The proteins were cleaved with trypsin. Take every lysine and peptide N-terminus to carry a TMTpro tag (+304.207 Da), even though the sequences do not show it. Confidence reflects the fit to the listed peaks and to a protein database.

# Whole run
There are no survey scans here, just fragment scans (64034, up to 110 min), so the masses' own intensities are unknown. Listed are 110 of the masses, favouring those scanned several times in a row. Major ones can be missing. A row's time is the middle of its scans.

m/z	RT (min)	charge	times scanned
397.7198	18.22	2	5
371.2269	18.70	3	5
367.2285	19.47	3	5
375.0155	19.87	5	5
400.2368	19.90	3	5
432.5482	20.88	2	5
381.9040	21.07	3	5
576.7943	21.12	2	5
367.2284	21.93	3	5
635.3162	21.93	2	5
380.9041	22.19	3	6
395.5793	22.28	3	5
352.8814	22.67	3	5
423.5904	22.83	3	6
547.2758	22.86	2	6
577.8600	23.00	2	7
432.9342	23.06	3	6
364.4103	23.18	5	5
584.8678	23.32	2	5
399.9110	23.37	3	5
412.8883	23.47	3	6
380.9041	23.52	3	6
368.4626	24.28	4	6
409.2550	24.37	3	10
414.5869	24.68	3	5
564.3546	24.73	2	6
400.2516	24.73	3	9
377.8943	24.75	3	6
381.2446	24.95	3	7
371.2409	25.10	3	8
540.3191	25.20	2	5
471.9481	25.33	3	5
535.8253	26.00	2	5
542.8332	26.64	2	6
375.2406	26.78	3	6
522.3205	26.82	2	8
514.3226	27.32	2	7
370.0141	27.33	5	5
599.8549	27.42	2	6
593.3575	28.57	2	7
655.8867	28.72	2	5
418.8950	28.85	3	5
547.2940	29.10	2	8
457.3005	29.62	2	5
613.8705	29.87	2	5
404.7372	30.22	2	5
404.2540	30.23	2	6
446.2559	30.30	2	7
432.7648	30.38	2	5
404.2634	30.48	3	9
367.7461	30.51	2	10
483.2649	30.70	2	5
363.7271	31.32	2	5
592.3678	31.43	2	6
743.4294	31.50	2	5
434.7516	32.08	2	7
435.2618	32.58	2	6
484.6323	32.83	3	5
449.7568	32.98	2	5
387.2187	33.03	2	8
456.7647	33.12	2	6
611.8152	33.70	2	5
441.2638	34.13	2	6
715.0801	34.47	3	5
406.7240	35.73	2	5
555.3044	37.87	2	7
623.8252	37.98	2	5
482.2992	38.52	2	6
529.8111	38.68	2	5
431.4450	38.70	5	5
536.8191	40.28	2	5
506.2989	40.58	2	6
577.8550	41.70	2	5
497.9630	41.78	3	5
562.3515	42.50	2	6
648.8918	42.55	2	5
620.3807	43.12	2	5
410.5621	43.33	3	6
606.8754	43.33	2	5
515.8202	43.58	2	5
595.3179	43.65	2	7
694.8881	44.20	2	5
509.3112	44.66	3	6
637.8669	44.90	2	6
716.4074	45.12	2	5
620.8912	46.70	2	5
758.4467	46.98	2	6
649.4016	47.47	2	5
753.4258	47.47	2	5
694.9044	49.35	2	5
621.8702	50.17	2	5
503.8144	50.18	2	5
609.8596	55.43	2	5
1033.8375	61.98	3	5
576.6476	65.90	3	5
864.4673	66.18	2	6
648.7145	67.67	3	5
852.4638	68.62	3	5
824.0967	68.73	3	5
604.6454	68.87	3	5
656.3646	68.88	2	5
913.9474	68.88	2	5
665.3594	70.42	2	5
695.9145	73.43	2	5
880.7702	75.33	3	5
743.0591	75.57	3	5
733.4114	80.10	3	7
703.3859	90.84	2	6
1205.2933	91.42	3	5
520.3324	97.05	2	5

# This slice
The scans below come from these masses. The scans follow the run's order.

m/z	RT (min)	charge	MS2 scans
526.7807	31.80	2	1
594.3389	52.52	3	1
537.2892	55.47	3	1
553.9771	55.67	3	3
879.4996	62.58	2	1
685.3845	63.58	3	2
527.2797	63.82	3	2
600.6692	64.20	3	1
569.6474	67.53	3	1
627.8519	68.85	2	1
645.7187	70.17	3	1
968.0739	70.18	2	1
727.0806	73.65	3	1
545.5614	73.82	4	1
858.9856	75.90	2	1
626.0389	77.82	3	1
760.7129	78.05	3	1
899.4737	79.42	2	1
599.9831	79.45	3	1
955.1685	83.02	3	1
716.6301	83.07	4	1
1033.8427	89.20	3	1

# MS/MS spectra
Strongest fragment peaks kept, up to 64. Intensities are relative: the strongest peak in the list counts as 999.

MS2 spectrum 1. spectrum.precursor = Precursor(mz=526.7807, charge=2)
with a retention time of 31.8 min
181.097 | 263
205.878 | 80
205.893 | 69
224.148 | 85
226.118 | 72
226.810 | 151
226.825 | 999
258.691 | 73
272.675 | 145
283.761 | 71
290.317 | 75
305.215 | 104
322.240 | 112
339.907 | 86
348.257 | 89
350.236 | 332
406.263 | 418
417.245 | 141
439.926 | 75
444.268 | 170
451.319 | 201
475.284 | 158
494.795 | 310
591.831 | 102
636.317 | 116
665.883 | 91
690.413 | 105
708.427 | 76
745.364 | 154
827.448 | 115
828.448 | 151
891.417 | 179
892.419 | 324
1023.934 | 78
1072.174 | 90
ID: unassigned

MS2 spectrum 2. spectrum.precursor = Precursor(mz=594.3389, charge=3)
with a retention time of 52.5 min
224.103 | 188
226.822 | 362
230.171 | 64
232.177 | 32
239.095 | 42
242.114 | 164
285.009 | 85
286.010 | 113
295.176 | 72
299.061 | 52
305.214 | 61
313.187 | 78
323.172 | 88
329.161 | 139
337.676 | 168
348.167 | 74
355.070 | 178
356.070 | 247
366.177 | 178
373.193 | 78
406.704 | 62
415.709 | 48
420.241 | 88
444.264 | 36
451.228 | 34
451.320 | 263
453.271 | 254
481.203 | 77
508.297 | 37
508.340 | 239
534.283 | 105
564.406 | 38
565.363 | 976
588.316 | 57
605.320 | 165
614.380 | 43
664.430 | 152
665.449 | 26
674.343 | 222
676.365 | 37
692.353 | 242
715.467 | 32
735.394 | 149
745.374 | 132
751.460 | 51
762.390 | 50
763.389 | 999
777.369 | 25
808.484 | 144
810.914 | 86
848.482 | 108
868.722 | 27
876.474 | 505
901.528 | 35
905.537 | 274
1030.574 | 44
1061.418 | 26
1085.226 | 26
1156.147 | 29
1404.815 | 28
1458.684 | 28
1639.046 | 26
ID: DNASALPGSVGGK (high, 99%)
Fragment matches:
m/z 224.103: internal PGS-18
m/z 242.114: internal PGS
m/z 305.214: whole tag
m/z 420.241: b1
m/z 444.264: y7-18^2
m/z 451.320: y1
m/z 453.271: y7^2
m/z 508.340: y2
m/z 534.283: b2
m/z 565.363: y3
m/z 605.320: b3
m/z 664.430: y4
m/z 674.343: b4-18
m/z 692.353: b4
m/z 735.394: a5
m/z 745.374: b5-18
m/z 751.460: y5
m/z 763.389: b5
m/z 808.484: y6
m/z 848.482: a6
m/z 876.474: b6
m/z 905.537: y7

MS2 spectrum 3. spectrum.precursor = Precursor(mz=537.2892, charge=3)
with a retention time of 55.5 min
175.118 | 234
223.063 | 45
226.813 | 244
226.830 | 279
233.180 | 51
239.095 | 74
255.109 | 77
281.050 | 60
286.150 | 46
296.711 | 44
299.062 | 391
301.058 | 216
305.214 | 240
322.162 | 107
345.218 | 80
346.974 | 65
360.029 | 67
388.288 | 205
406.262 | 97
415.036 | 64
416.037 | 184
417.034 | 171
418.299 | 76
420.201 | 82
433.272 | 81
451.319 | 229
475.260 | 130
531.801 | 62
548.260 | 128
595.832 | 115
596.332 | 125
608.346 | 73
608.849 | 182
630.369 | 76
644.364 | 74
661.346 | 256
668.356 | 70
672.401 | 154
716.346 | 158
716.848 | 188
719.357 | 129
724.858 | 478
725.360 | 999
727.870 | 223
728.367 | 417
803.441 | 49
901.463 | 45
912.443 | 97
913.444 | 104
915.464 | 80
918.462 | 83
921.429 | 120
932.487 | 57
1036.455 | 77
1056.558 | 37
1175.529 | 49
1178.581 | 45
ID: IRDMEIQMNR (high, 99%)
Fragment matches:
m/z 175.118: y1
m/z 305.214: whole tag
m/z 345.218: b3^2
m/z 418.299: b1
m/z 420.201: y3
m/z 475.260: b5^2
m/z 531.801: b6^2
m/z 548.260: y4
m/z 595.832: b7^2
m/z 596.332: b7^2 iso1
m/z 661.346: y5
m/z 672.401: b3-17
m/z 803.441: b4-17
m/z 921.429: y7
m/z 932.487: b5-17
m/z 1036.455: y8
m/z 1175.529: y9-17

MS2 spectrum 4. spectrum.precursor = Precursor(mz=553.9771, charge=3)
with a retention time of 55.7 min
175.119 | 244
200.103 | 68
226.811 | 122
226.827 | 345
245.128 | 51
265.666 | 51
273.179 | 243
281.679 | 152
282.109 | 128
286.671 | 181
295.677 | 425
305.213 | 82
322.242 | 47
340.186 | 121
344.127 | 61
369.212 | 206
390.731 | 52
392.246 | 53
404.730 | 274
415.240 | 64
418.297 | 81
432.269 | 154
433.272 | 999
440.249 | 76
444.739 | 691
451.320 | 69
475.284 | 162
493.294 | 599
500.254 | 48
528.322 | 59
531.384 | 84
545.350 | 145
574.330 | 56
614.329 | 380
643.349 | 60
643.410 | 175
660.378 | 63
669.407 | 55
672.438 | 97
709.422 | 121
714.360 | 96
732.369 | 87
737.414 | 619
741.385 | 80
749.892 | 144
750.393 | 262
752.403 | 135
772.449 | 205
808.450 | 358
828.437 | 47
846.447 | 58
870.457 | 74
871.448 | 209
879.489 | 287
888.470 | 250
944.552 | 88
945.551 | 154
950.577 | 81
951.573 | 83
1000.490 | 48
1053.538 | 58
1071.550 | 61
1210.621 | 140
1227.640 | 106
ID: QPLEPMDITRR (high, 99%)
Fragment matches:
m/z 175.119: y1
m/z 273.179: y4^2
m/z 305.213: whole tag
m/z 340.186: internal PLE
m/z 344.127: internal PMD
m/z 415.240: y3-17
m/z 432.269: y3
m/z 433.272: b1
m/z 444.739: y7^2
m/z 500.254: y8-18^2
m/z 528.322: y4-17
m/z 545.350: y4
m/z 614.329: y10^2
m/z 643.349: y5-17
m/z 643.410: b3
m/z 660.378: y5
m/z 714.360: internal PMDITR
m/z 772.449: b4
m/z 870.457: y7-18
m/z 871.448: y7-17
m/z 888.470: y7
m/z 1000.490: y8-17
m/z 1210.621: y10-17
m/z 1227.640: y10

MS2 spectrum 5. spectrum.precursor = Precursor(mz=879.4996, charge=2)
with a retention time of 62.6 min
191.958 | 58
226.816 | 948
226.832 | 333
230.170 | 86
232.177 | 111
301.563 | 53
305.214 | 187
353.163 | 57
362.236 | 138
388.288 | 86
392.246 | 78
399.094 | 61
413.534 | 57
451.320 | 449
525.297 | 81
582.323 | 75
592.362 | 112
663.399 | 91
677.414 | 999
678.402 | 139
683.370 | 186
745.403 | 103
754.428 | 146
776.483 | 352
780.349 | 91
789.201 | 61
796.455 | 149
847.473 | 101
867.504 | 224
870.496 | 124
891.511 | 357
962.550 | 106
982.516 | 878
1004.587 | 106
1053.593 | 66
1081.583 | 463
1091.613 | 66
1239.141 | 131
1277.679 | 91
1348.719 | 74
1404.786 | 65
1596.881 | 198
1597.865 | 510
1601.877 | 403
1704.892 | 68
ID: GYGTLADVPEK (high, 99%)
Fragment matches:
m/z 305.214: whole tag
m/z 362.236: b1
m/z 451.320: y1
m/z 525.297: b2
m/z 582.323: b3
m/z 677.414: y3
m/z 683.370: b4
m/z 776.483: y4
m/z 796.455: b5
m/z 870.496: precursor-18^2
m/z 891.511: y5
m/z 962.550: y6
m/z 982.516: b7
m/z 1053.593: a8
m/z 1081.583: b8

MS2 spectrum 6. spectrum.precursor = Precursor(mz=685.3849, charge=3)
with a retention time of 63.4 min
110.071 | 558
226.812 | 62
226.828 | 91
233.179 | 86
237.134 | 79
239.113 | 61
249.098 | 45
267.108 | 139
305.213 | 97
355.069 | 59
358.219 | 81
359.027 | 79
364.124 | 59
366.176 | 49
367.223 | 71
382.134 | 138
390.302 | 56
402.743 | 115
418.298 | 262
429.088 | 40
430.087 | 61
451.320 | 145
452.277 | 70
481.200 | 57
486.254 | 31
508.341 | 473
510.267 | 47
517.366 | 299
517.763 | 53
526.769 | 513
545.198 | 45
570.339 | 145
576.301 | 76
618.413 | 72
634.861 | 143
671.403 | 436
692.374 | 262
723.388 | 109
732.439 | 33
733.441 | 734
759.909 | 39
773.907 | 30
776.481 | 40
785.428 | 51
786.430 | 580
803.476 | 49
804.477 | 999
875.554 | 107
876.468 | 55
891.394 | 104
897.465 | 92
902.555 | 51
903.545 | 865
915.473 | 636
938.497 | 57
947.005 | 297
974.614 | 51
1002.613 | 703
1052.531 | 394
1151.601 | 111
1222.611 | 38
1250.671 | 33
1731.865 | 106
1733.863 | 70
ID: LVTDAVVHEDYGK (high, 99%)
Fragment matches:
m/z 110.071: H immonium
m/z 237.134: internal VH
m/z 239.113: internal HE-28
m/z 249.098: internal HE-18
m/z 267.108: internal HE
m/z 305.213: whole tag
m/z 364.124: internal HED-18
m/z 366.176: internal VHE
m/z 382.134: internal HED
m/z 390.302: a1
m/z 418.298: b1
m/z 451.320: y1
m/z 481.200: internal VHED
m/z 508.341: y2
m/z 517.366: b2
m/z 517.763: y6-18^2
m/z 526.769: y6^2
m/z 545.198: internal HEDY
m/z 570.339: b8^2
m/z 576.301: y7^2
m/z 618.413: b3
m/z 634.861: b9^2
m/z 671.403: y3
m/z 692.374: b10^2
m/z 733.441: b4
m/z 773.907: b11^2
m/z 776.481: a5
m/z 786.430: y4
m/z 804.477: b5
m/z 875.554: a6
m/z 897.465: y5-18
m/z 903.545: b6
m/z 915.473: y5
m/z 974.614: a7
m/z 1002.613: b7
m/z 1052.531: y6
m/z 1151.601: y7
m/z 1250.671: y8

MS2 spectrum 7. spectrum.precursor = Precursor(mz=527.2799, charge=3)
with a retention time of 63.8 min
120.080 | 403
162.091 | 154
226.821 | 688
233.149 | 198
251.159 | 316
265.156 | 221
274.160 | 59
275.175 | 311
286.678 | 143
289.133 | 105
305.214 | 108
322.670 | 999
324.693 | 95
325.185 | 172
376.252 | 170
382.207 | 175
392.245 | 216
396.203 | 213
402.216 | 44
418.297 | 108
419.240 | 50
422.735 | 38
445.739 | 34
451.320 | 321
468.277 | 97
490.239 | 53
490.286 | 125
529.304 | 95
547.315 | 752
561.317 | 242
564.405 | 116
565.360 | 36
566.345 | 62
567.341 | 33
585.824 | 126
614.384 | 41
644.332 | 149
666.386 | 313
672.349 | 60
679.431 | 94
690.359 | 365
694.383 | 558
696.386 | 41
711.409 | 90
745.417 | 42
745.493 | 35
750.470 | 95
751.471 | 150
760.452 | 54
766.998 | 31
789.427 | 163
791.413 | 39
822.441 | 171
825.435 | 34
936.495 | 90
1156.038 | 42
ID: SHDFVEAALMR (high, 99%)
Fragment matches:
m/z 120.080: F immonium
m/z 265.156: b2^2
m/z 289.133: y2-17
m/z 305.214: whole tag
m/z 322.670: b3^2
m/z 392.245: b1
m/z 396.203: b4^2
m/z 402.216: y3-17
m/z 419.240: y3
m/z 445.739: b5^2
m/z 529.304: b2
m/z 561.317: y5
m/z 644.332: b3
m/z 672.349: y6-18
m/z 690.359: y6
m/z 789.427: y7
m/z 936.495: y8

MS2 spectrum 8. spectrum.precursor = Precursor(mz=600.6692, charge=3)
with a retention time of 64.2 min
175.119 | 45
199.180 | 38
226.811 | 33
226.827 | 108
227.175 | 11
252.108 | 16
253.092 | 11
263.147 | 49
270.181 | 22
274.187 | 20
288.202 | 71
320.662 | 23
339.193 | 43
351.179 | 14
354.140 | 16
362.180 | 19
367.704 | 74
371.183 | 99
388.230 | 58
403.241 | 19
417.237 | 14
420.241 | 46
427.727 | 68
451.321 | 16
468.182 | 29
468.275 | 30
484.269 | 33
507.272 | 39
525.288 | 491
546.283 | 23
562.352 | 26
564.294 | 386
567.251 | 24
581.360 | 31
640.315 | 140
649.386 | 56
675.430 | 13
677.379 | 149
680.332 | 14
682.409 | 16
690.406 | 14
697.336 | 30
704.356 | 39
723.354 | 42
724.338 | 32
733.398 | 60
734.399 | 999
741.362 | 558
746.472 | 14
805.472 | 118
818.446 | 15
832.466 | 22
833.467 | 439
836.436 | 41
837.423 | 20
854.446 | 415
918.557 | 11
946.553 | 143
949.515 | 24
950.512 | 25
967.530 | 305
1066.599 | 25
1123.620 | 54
ID: DSGLGVLITDHNVR (high, 99%)
Fragment matches:
m/z 175.119: y1
m/z 199.180: internal LI-28
m/z 227.175: internal LI
m/z 252.108: internal HN
m/z 253.092: internal DH
m/z 263.147: y4^2
m/z 270.181: internal LGV
m/z 274.187: y2
m/z 320.662: y5^2
m/z 351.179: internal HNV
m/z 354.140: internal TDH
m/z 362.180: y6-18^2
m/z 371.183: y6^2
m/z 388.230: y3
m/z 420.241: b1
m/z 427.727: y7^2
m/z 468.182: internal TDHN
m/z 484.269: y8^2
m/z 507.272: b2
m/z 525.288: y4
m/z 546.283: b3-18
m/z 564.294: b3
m/z 640.315: y5
m/z 649.386: a4
m/z 677.379: b4
m/z 723.354: y6-18
m/z 724.338: y6-17
m/z 734.399: b5
m/z 741.362: y6
m/z 805.472: a6
m/z 833.467: b6
m/z 836.436: y7-18
m/z 837.423: y7-17
m/z 854.446: y7
m/z 918.557: a7
m/z 946.553: b7
m/z 949.515: y8-18
m/z 950.512: y8-17
m/z 967.530: y8
m/z 1066.599: y9
m/z 1123.620: y10

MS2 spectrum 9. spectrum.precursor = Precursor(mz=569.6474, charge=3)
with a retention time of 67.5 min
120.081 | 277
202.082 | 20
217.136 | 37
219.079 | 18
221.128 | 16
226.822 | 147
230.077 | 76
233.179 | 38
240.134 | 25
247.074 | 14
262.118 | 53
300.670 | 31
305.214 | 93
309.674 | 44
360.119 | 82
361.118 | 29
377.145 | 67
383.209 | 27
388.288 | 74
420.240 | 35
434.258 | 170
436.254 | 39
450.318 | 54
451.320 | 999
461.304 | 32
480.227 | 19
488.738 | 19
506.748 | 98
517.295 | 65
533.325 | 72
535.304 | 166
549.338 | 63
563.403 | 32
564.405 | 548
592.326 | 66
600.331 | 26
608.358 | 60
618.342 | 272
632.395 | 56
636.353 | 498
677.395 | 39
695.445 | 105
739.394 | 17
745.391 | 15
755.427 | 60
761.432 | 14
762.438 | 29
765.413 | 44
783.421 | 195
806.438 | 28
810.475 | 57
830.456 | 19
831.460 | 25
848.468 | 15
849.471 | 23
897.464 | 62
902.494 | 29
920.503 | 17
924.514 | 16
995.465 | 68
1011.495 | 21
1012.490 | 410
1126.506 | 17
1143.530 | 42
ID: Q(deam)TTFNDMIK (high, 99%)
Fragment matches:
m/z 120.081: F immonium
m/z 202.082: internal ND-28
m/z 219.079: internal DM-28
m/z 230.077: internal ND
m/z 247.074: internal DM
m/z 262.118: internal FN
m/z 305.214: whole tag
m/z 361.118: internal NDM
m/z 377.145: internal FND
m/z 434.258: b1
m/z 451.320: y1
m/z 517.295: b2-18
m/z 535.304: b2
m/z 564.405: y2
m/z 608.358: a3
m/z 618.342: b3-18
m/z 636.353: b3
m/z 695.445: y3
m/z 755.427: a4
m/z 765.413: b4-18
m/z 783.421: b4
m/z 810.475: y4
m/z 897.464: b5
m/z 924.514: y5
m/z 995.465: b6-17
m/z 1012.490: b6
m/z 1126.506: b7-17
m/z 1143.530: b7

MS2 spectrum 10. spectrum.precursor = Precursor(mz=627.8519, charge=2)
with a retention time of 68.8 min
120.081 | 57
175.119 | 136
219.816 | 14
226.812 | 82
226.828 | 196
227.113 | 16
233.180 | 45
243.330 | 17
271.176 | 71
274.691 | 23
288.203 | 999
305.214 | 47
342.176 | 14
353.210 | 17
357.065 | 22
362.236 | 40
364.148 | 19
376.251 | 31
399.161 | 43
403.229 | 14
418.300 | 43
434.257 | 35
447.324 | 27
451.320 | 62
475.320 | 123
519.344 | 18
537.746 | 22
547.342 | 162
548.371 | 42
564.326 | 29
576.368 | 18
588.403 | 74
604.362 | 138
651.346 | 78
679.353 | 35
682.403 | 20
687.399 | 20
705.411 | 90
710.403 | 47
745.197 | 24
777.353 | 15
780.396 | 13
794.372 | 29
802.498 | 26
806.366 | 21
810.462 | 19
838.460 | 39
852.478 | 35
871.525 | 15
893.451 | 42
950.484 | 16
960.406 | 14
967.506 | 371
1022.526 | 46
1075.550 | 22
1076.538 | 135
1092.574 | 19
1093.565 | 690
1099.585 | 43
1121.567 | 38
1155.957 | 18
ID: GLQ(deam)TFDLR (high, 99%)
Fragment matches:
m/z 120.081: F immonium
m/z 175.119: y1
m/z 271.176: y2-17
m/z 288.203: y2
m/z 305.214: whole tag
m/z 362.236: b1
m/z 364.148: internal TFD
m/z 403.229: y3
m/z 447.324: a2
m/z 475.320: b2
m/z 576.368: a3
m/z 604.362: b3
m/z 651.346: y5
m/z 687.399: b4-18
m/z 705.411: b4
m/z 780.396: y6
m/z 852.478: b5
m/z 950.484: b6-17
m/z 967.506: b6

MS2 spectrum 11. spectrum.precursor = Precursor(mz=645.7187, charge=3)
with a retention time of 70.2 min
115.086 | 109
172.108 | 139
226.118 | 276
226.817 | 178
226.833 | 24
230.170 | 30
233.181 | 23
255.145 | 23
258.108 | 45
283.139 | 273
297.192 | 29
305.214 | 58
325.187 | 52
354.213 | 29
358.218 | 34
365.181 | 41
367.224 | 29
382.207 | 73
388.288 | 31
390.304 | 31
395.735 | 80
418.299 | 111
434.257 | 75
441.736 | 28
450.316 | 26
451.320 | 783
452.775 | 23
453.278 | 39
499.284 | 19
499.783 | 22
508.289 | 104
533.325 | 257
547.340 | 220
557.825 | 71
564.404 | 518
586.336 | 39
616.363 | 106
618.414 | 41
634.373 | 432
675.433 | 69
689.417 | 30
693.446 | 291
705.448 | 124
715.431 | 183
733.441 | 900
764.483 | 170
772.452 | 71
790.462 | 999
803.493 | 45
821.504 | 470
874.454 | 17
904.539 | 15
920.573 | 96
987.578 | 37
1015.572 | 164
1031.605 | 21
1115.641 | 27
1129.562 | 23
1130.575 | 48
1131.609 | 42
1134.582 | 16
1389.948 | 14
ID: IDTVGPQVGAELK (high, 99%)
Fragment matches:
m/z 226.118: internal PQ
m/z 258.108: internal GAE
m/z 283.139: internal GPQ
m/z 305.214: whole tag
m/z 325.187: internal PQV
m/z 382.207: internal VGPQ
m/z 390.304: a1
m/z 418.299: b1
m/z 451.320: y1
m/z 533.325: b2
m/z 564.404: y2
m/z 616.363: b3-18
m/z 634.373: b3
m/z 675.433: y3-18
m/z 693.446: y3
m/z 705.448: a4
m/z 715.431: b4-18
m/z 733.441: b4
m/z 764.483: y4
m/z 772.452: b5-18
m/z 790.462: b5
m/z 803.493: y5-18
m/z 821.504: y5
m/z 920.573: y6
m/z 987.578: a7
m/z 1015.572: b7
m/z 1031.605: y7-17

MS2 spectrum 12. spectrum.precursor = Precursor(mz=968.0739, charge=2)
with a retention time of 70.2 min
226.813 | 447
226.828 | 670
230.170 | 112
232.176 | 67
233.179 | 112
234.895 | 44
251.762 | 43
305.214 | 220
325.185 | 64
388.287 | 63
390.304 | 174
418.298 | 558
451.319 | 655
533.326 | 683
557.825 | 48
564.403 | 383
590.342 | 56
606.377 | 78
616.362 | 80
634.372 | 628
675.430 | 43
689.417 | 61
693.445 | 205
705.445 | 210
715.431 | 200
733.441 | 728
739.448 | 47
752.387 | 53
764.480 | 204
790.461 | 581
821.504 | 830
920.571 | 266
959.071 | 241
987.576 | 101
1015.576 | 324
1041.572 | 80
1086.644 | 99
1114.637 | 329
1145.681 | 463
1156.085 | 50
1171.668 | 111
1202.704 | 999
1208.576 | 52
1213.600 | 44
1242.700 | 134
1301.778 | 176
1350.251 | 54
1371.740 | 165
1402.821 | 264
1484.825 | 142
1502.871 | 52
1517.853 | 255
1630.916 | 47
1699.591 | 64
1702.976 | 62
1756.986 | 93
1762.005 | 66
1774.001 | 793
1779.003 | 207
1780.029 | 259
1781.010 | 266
The same neutral mass as scan 11, in a different charge state and at about the same time. The peaks in common include that scan's b5, b7, y1, y2, y3, y4, y5 and y6.
ID: IDTVGPQVGAELK (high, 99%)
Fragment matches:
m/z 305.214: whole tag
m/z 325.185: internal PQV
m/z 390.304: a1
m/z 418.298: b1
m/z 451.319: y1
m/z 533.326: b2
m/z 564.403: y2
m/z 606.377: a3
m/z 616.362: b3-18
m/z 634.372: b3
m/z 675.430: y3-18
m/z 693.445: y3
m/z 705.445: a4
m/z 715.431: b4-18
m/z 733.441: b4
m/z 764.480: y4
m/z 790.461: b5
m/z 821.504: y5
m/z 920.571: y6
m/z 959.071: precursor-18^2
m/z 987.576: a7
m/z 1015.576: b7
m/z 1086.644: a8
m/z 1114.637: b8
m/z 1145.681: y8
m/z 1171.668: b9
m/z 1202.704: y9
m/z 1242.700: b10
m/z 1301.778: y10
m/z 1371.740: b11
m/z 1402.821: y11
m/z 1484.825: b12
m/z 1517.853: y12

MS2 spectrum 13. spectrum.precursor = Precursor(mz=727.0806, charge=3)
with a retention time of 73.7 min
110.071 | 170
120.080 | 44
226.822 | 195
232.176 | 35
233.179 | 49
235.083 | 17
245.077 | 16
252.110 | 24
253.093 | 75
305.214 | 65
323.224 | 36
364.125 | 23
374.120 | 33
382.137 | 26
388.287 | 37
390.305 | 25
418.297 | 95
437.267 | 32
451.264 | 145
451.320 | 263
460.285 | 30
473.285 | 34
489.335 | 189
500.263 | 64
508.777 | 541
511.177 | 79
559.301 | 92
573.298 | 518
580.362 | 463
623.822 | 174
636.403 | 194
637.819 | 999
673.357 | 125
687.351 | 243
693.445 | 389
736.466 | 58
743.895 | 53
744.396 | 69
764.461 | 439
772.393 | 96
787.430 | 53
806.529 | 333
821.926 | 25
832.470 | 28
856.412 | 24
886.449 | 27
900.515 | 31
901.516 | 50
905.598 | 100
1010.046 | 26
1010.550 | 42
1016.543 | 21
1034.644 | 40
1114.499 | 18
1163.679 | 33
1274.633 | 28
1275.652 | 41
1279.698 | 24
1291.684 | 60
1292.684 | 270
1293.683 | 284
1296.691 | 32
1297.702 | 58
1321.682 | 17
ID: LAFQHDEEVLIEK (high, 99%)
Fragment matches:
m/z 110.071: H immonium
m/z 120.080: F immonium
m/z 245.077: internal DE
m/z 253.093: internal HD
m/z 305.214: whole tag
m/z 364.125: internal HDE-18
m/z 374.120: internal DEE
m/z 382.137: internal HDE
m/z 390.305: a1
m/z 418.297: b1
m/z 451.264: b5^2
m/z 451.320: y1
m/z 489.335: b2
m/z 500.263: b6-17^2
m/z 508.777: b6^2
m/z 511.177: internal HDEE
m/z 573.298: b7^2
m/z 580.362: y2
m/z 636.403: b3
m/z 637.819: b8^2
m/z 687.351: b9^2
m/z 693.445: y3
m/z 736.466: a4
m/z 743.895: b10^2
m/z 744.396: b10^2 iso1
m/z 764.461: b4
m/z 806.529: y4
m/z 901.516: b5
m/z 905.598: y5
m/z 1016.543: b6
m/z 1034.644: y6
m/z 1163.679: y7
m/z 1274.633: b8
Looks chimeric with: NHDTGVSPVFAGGVEYAITPEIATR (4+, m/z 727.13): y4 460.285, b4 772.393, y7 787.430, y8 900.515

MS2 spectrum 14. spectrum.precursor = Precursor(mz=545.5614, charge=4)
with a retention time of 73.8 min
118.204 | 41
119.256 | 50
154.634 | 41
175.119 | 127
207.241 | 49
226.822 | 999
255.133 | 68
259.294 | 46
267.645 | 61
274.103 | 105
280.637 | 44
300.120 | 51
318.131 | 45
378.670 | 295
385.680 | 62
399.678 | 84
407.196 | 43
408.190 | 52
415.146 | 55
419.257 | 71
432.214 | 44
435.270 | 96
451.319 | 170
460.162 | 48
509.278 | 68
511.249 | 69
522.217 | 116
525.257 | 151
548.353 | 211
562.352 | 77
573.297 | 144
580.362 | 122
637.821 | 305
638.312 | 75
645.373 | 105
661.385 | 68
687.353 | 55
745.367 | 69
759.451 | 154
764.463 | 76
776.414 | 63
Same neutral mass as scan 13, at another charge and at about the same time. Shared peaks include that scan's b4, b7^2, b8^2, b9^2, y1 and y2.
ID: LAFQHDEEVLIEK (high, 99%)
Fragment matches:
m/z 451.319: y1
m/z 562.352: y2-18
m/z 573.297: b7^2
m/z 580.362: y2
m/z 637.821: b8^2
m/z 687.353: b9^2
m/z 764.463: b4

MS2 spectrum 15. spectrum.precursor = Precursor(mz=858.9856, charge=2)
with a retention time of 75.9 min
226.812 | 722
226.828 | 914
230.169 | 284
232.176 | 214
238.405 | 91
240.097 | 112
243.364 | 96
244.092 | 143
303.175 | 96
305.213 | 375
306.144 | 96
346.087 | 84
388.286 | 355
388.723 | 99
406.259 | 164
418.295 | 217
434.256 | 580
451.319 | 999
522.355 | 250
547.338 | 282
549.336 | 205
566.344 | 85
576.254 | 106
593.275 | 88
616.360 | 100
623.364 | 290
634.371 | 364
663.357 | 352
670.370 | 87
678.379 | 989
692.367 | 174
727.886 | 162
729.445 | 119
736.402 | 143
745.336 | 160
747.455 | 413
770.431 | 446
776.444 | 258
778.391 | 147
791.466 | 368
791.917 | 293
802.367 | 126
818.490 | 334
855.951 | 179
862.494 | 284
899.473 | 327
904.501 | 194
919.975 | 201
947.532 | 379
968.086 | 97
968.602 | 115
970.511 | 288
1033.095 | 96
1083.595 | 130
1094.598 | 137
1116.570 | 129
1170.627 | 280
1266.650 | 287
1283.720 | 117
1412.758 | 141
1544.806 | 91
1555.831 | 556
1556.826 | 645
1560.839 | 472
ID: EISLAEFGDK (high, 99%)
Fragment matches:
m/z 305.213: whole tag
m/z 406.259: a1
m/z 434.256: b1
m/z 451.319: y1
m/z 547.338: b2
m/z 566.344: y2
m/z 616.360: b3-18
m/z 623.364: y3
m/z 634.371: b3
m/z 729.445: b4-18
m/z 747.455: b4
m/z 770.431: y4
m/z 818.490: b5
m/z 899.473: y5
m/z 947.532: b6
m/z 970.511: y6
m/z 1083.595: y7
m/z 1094.598: b7
m/z 1170.627: y8
m/z 1266.650: b9
m/z 1283.720: y9

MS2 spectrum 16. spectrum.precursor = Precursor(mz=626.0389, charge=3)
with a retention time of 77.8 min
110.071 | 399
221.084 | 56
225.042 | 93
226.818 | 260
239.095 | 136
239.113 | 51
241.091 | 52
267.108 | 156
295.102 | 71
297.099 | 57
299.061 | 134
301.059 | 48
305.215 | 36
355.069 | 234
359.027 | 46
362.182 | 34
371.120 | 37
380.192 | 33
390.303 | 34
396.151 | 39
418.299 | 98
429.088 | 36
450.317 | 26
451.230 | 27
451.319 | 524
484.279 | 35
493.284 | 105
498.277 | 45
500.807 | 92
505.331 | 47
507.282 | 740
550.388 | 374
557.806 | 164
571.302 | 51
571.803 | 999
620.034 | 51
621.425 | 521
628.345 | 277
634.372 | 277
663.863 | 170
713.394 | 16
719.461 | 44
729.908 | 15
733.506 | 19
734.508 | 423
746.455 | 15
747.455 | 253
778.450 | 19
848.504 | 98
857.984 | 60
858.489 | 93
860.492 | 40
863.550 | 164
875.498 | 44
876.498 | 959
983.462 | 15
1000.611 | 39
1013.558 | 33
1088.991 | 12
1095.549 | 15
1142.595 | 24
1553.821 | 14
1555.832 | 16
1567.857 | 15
ID: ISELEHELAVK (high, 99%)
Fragment matches:
m/z 110.071: H immonium
m/z 239.113: internal EH-28
m/z 267.108: internal EH
m/z 305.215: whole tag
m/z 362.182: internal LEH-18
m/z 380.192: internal LEH
m/z 390.303: a1
m/z 396.151: internal EHE
m/z 418.299: b1
m/z 451.230: internal HELA
m/z 451.319: y1
m/z 498.277: b6-18^2
m/z 500.807: y6^2
m/z 505.331: b2
m/z 507.282: b6^2
m/z 550.388: y2
m/z 571.803: b7^2
m/z 620.034: precursor-18^3
m/z 621.425: y3
m/z 628.345: b8^2
m/z 634.372: b3
m/z 663.863: b9^2
m/z 713.394: b10^2
m/z 719.461: a4
m/z 729.908: y10^2
m/z 734.508: y4
m/z 747.455: b4
m/z 848.504: a5
m/z 858.489: b5-18
m/z 863.550: y5
m/z 876.498: b5
m/z 1000.611: y6
m/z 1013.558: b6
m/z 1142.595: b7

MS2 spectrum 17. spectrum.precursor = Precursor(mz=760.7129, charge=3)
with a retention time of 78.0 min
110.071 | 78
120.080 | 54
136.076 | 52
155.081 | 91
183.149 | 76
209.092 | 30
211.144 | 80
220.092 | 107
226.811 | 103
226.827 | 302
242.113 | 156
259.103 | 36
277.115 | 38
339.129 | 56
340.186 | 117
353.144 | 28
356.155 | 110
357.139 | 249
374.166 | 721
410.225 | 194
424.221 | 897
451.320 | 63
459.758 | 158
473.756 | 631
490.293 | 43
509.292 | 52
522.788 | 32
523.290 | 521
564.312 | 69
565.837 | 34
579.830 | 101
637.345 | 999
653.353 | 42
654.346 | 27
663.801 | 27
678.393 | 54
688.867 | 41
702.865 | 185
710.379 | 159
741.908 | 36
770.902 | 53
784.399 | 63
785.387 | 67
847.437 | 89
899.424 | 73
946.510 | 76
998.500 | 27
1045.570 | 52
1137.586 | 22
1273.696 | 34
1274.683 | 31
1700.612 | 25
ID: GQYGHVVIDMYPLEPGSN (high, 99%)
Fragment matches:
m/z 110.071: H immonium
m/z 136.076: Y immonium
m/z 155.081: internal PG
m/z 183.149: internal PL-28
m/z 211.144: internal PL
m/z 220.092: y2
m/z 242.113: internal PGS
m/z 259.103: y3-18
m/z 277.115: y3
m/z 340.186: internal PLE
m/z 356.155: y4-18
m/z 357.139: y4-17
m/z 374.166: y4
m/z 424.221: b5^2
m/z 473.756: b6^2
m/z 490.293: b2
m/z 523.290: b7^2
m/z 579.830: b8^2
m/z 637.345: b9^2
m/z 653.353: b3
m/z 702.865: b10^2
m/z 710.379: b4
m/z 784.399: b11^2
m/z 847.437: b5
m/z 946.510: b6
m/z 1045.570: b7

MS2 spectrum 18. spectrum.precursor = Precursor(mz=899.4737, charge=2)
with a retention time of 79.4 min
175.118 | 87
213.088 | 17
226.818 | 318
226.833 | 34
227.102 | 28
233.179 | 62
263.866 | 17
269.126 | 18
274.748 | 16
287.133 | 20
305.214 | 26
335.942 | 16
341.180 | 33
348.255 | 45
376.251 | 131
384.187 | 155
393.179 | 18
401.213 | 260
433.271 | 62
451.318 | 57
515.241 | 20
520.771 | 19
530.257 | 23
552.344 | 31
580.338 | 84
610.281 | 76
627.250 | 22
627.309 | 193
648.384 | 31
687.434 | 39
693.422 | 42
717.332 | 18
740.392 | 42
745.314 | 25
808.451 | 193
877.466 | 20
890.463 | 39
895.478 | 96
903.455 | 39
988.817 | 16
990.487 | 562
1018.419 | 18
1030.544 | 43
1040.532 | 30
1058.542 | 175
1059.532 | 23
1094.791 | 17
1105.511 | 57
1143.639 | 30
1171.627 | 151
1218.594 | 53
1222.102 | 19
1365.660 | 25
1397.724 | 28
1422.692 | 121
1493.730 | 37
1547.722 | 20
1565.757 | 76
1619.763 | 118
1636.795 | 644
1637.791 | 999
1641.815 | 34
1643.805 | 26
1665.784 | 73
ID: AGFLDSYIPEPER (high, 99%)
Fragment matches:
m/z 175.118: y1
m/z 227.102: internal PE
m/z 287.133: y2-17
m/z 305.214: whole tag
m/z 348.255: a1
m/z 376.251: b1
m/z 384.187: y3-17
m/z 401.213: y3
m/z 433.271: b2
m/z 530.257: y4
m/z 552.344: a3
m/z 580.338: b3
m/z 610.281: y5-17
m/z 627.309: y5
m/z 693.422: b4
m/z 740.392: y6
m/z 808.451: b5
m/z 877.466: b6-18
m/z 890.463: precursor-18^2
m/z 895.478: b6
m/z 903.455: y7
m/z 990.487: y8
m/z 1030.544: a7
m/z 1040.532: b7-18
m/z 1058.542: b7
m/z 1105.511: y9
m/z 1143.639: a8
m/z 1171.627: b8
m/z 1218.594: y10
m/z 1365.660: y11
m/z 1397.724: b10
m/z 1422.692: y12

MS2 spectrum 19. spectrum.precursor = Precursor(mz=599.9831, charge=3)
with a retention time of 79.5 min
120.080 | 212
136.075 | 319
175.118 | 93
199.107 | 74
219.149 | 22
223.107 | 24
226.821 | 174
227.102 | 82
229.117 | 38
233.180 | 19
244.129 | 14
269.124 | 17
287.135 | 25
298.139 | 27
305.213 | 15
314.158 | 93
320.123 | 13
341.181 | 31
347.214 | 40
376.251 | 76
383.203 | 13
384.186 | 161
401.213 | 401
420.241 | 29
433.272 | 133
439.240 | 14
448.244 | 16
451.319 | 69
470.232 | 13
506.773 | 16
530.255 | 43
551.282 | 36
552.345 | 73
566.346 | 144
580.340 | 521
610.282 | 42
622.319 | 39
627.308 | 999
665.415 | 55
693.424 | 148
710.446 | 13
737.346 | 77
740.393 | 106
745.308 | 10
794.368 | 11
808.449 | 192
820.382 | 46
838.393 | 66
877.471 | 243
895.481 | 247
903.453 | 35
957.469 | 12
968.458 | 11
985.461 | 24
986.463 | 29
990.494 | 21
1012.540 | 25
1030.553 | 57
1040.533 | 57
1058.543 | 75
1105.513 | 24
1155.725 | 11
Same neutral mass as scan 18, at another charge and at about the same time. The peaks in common include that scan's y1, y3, y4, y5, y6, y7, y8 and y9.
ID: AGFLDSYIPEPER (high, 99%)
Fragment matches:
m/z 120.080: F immonium
m/z 136.075: Y immonium
m/z 175.118: y1
m/z 199.107: internal PE-28
m/z 227.102: internal PE
m/z 229.117: internal LD
m/z 287.135: y2-17
m/z 305.213: whole tag
m/z 314.158: y5^2
m/z 376.251: b1
m/z 383.203: y3-18
m/z 384.186: y3-17
m/z 401.213: y3
m/z 433.272: b2
m/z 530.255: y4
m/z 552.345: a3
m/z 580.340: b3
m/z 610.282: y5-17
m/z 627.308: y5
m/z 693.424: b4
m/z 740.393: y6
m/z 808.449: b5
m/z 877.471: b6-18
m/z 895.481: b6
m/z 903.453: y7
m/z 990.494: y8
m/z 1030.553: a7
m/z 1040.533: b7-18
m/z 1058.543: b7
m/z 1105.513: y9

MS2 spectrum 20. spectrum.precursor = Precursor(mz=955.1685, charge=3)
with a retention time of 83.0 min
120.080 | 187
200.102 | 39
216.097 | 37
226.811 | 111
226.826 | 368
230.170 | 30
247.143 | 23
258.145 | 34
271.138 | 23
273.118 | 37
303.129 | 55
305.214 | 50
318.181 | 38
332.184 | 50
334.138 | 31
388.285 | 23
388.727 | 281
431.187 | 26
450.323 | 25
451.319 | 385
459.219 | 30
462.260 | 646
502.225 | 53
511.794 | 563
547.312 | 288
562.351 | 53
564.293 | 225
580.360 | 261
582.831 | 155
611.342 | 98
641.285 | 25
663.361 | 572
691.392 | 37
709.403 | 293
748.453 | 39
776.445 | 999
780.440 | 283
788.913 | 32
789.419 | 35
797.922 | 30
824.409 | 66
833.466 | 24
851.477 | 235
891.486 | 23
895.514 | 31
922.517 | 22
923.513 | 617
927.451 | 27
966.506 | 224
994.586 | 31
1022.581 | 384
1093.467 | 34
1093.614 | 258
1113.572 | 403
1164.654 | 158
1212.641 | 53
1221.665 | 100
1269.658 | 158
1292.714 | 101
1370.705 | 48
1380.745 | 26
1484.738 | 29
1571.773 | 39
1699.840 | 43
ID: GSDVIFVAAGASNTGVFDAAEEK (high, 99%)
Fragment matches:
m/z 120.080: F immonium
m/z 200.102: internal AAG
m/z 216.097: internal NT
m/z 247.143: internal FV
m/z 258.145: internal TGV
m/z 271.138: internal AAGA
m/z 273.118: internal ASN
m/z 303.129: internal SNT
m/z 305.214: whole tag
m/z 318.181: internal FVA
m/z 334.138: internal FDA
m/z 451.319: y1
m/z 562.351: y2-18
m/z 564.293: b3
m/z 580.360: y2
m/z 663.361: b4
m/z 691.392: y3-18
m/z 709.403: y3
m/z 748.453: a5
m/z 776.445: b5
m/z 780.440: y4
m/z 833.466: y5-18
m/z 851.477: y5
m/z 895.514: a6
m/z 923.513: b6
m/z 966.506: y6
m/z 994.586: a7
m/z 1022.581: b7
m/z 1093.614: b8
m/z 1113.572: y7
m/z 1164.654: b9
m/z 1212.641: y8
m/z 1221.665: b10
m/z 1269.658: y9
m/z 1292.714: b11
m/z 1370.705: y10
m/z 1484.738: y11
m/z 1571.773: y12
m/z 1699.840: y14

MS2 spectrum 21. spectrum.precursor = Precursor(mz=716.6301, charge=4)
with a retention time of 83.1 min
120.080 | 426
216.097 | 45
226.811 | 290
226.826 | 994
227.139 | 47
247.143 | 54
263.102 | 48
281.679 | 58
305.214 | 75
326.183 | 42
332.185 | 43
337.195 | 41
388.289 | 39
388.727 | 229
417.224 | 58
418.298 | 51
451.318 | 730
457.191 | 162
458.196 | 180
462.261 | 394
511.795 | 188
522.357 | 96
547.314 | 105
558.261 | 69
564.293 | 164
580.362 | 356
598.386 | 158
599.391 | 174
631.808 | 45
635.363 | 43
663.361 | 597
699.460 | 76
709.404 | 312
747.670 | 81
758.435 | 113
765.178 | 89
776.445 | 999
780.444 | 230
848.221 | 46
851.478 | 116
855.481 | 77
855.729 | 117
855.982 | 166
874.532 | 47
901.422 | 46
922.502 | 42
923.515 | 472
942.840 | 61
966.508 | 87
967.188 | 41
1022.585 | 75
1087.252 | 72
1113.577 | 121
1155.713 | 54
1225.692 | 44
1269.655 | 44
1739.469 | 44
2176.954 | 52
Same neutral mass as scan 20, at another charge and at about the same time. Recurring here: that scan's y1, y2, y3, y4, y5, y6, y7 and y9.
ID: GSDVIFVAAGASNTGVFDAAEEK (high, 99%)
Fragment matches:
m/z 120.080: F immonium
m/z 216.097: internal NT
m/z 247.143: internal FV
m/z 263.102: internal FD
m/z 281.679: y2-18^2
m/z 305.214: whole tag
m/z 451.318: y1
m/z 564.293: b3
m/z 580.362: y2
m/z 635.363: a4
m/z 663.361: b4
m/z 709.404: y3
m/z 758.435: b5-18
m/z 776.445: b5
m/z 780.444: y4
m/z 851.478: y5
m/z 923.515: b6
m/z 966.508: y6
m/z 1022.585: b7
m/z 1113.577: y7
m/z 1269.655: y9

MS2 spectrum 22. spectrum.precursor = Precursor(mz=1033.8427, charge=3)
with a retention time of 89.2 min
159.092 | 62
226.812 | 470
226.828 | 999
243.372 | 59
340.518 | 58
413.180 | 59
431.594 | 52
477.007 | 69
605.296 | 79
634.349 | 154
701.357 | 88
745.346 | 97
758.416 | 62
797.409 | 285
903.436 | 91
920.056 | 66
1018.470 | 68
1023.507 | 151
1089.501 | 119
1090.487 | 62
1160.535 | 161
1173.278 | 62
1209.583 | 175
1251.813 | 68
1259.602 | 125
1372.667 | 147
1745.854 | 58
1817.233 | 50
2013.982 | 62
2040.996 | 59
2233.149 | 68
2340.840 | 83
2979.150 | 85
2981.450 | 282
ID: SQNYPEWYQQVIVAADMAENSPVR (fairly high, 90%)
Fragment matches:
m/z 159.092: W immonium
m/z 413.180: internal PEW
m/z 634.349: b3
m/z 701.357: y6
m/z 797.409: b4
m/z 903.436: y8
m/z 1018.470: y9
m/z 1023.507: b6
m/z 1089.501: y10
m/z 1160.535: y11
m/z 1209.583: b7
m/z 1259.602: y12
m/z 1372.667: b8

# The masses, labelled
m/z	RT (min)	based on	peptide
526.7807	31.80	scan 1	unlabelled
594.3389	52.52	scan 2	DNASALPGSVGGK
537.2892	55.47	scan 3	IRDMEIQMNR
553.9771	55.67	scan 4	QPLEPMDITRR
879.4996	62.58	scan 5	GYGTLADVPEK
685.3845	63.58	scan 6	LVTDAVVHEDYGK
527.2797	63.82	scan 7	SHDFVEAALMR
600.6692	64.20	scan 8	DSGLGVLITDHNVR
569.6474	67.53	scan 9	Q(deam)TTFNDMIK
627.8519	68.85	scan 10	GLQ(deam)TFDLR
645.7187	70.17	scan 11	IDTVGPQVGAELK
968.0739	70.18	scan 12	IDTVGPQVGAELK
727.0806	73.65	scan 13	LAFQHDEEVLIEK
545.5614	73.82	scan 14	LAFQHDEEVLIEK
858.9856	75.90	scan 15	EISLAEFGDK
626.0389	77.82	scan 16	ISELEHELAVK
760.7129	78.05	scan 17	GQYGHVVIDMYPLEPGSN
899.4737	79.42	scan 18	AGFLDSYIPEPER
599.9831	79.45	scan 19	AGFLDSYIPEPER
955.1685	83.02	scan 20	GSDVIFVAAGASNTGVFDAAEEK
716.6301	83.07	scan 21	GSDVIFVAAGASNTGVFDAAEEK
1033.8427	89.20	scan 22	SQNYPEWYQQVIVAADMAENSPVR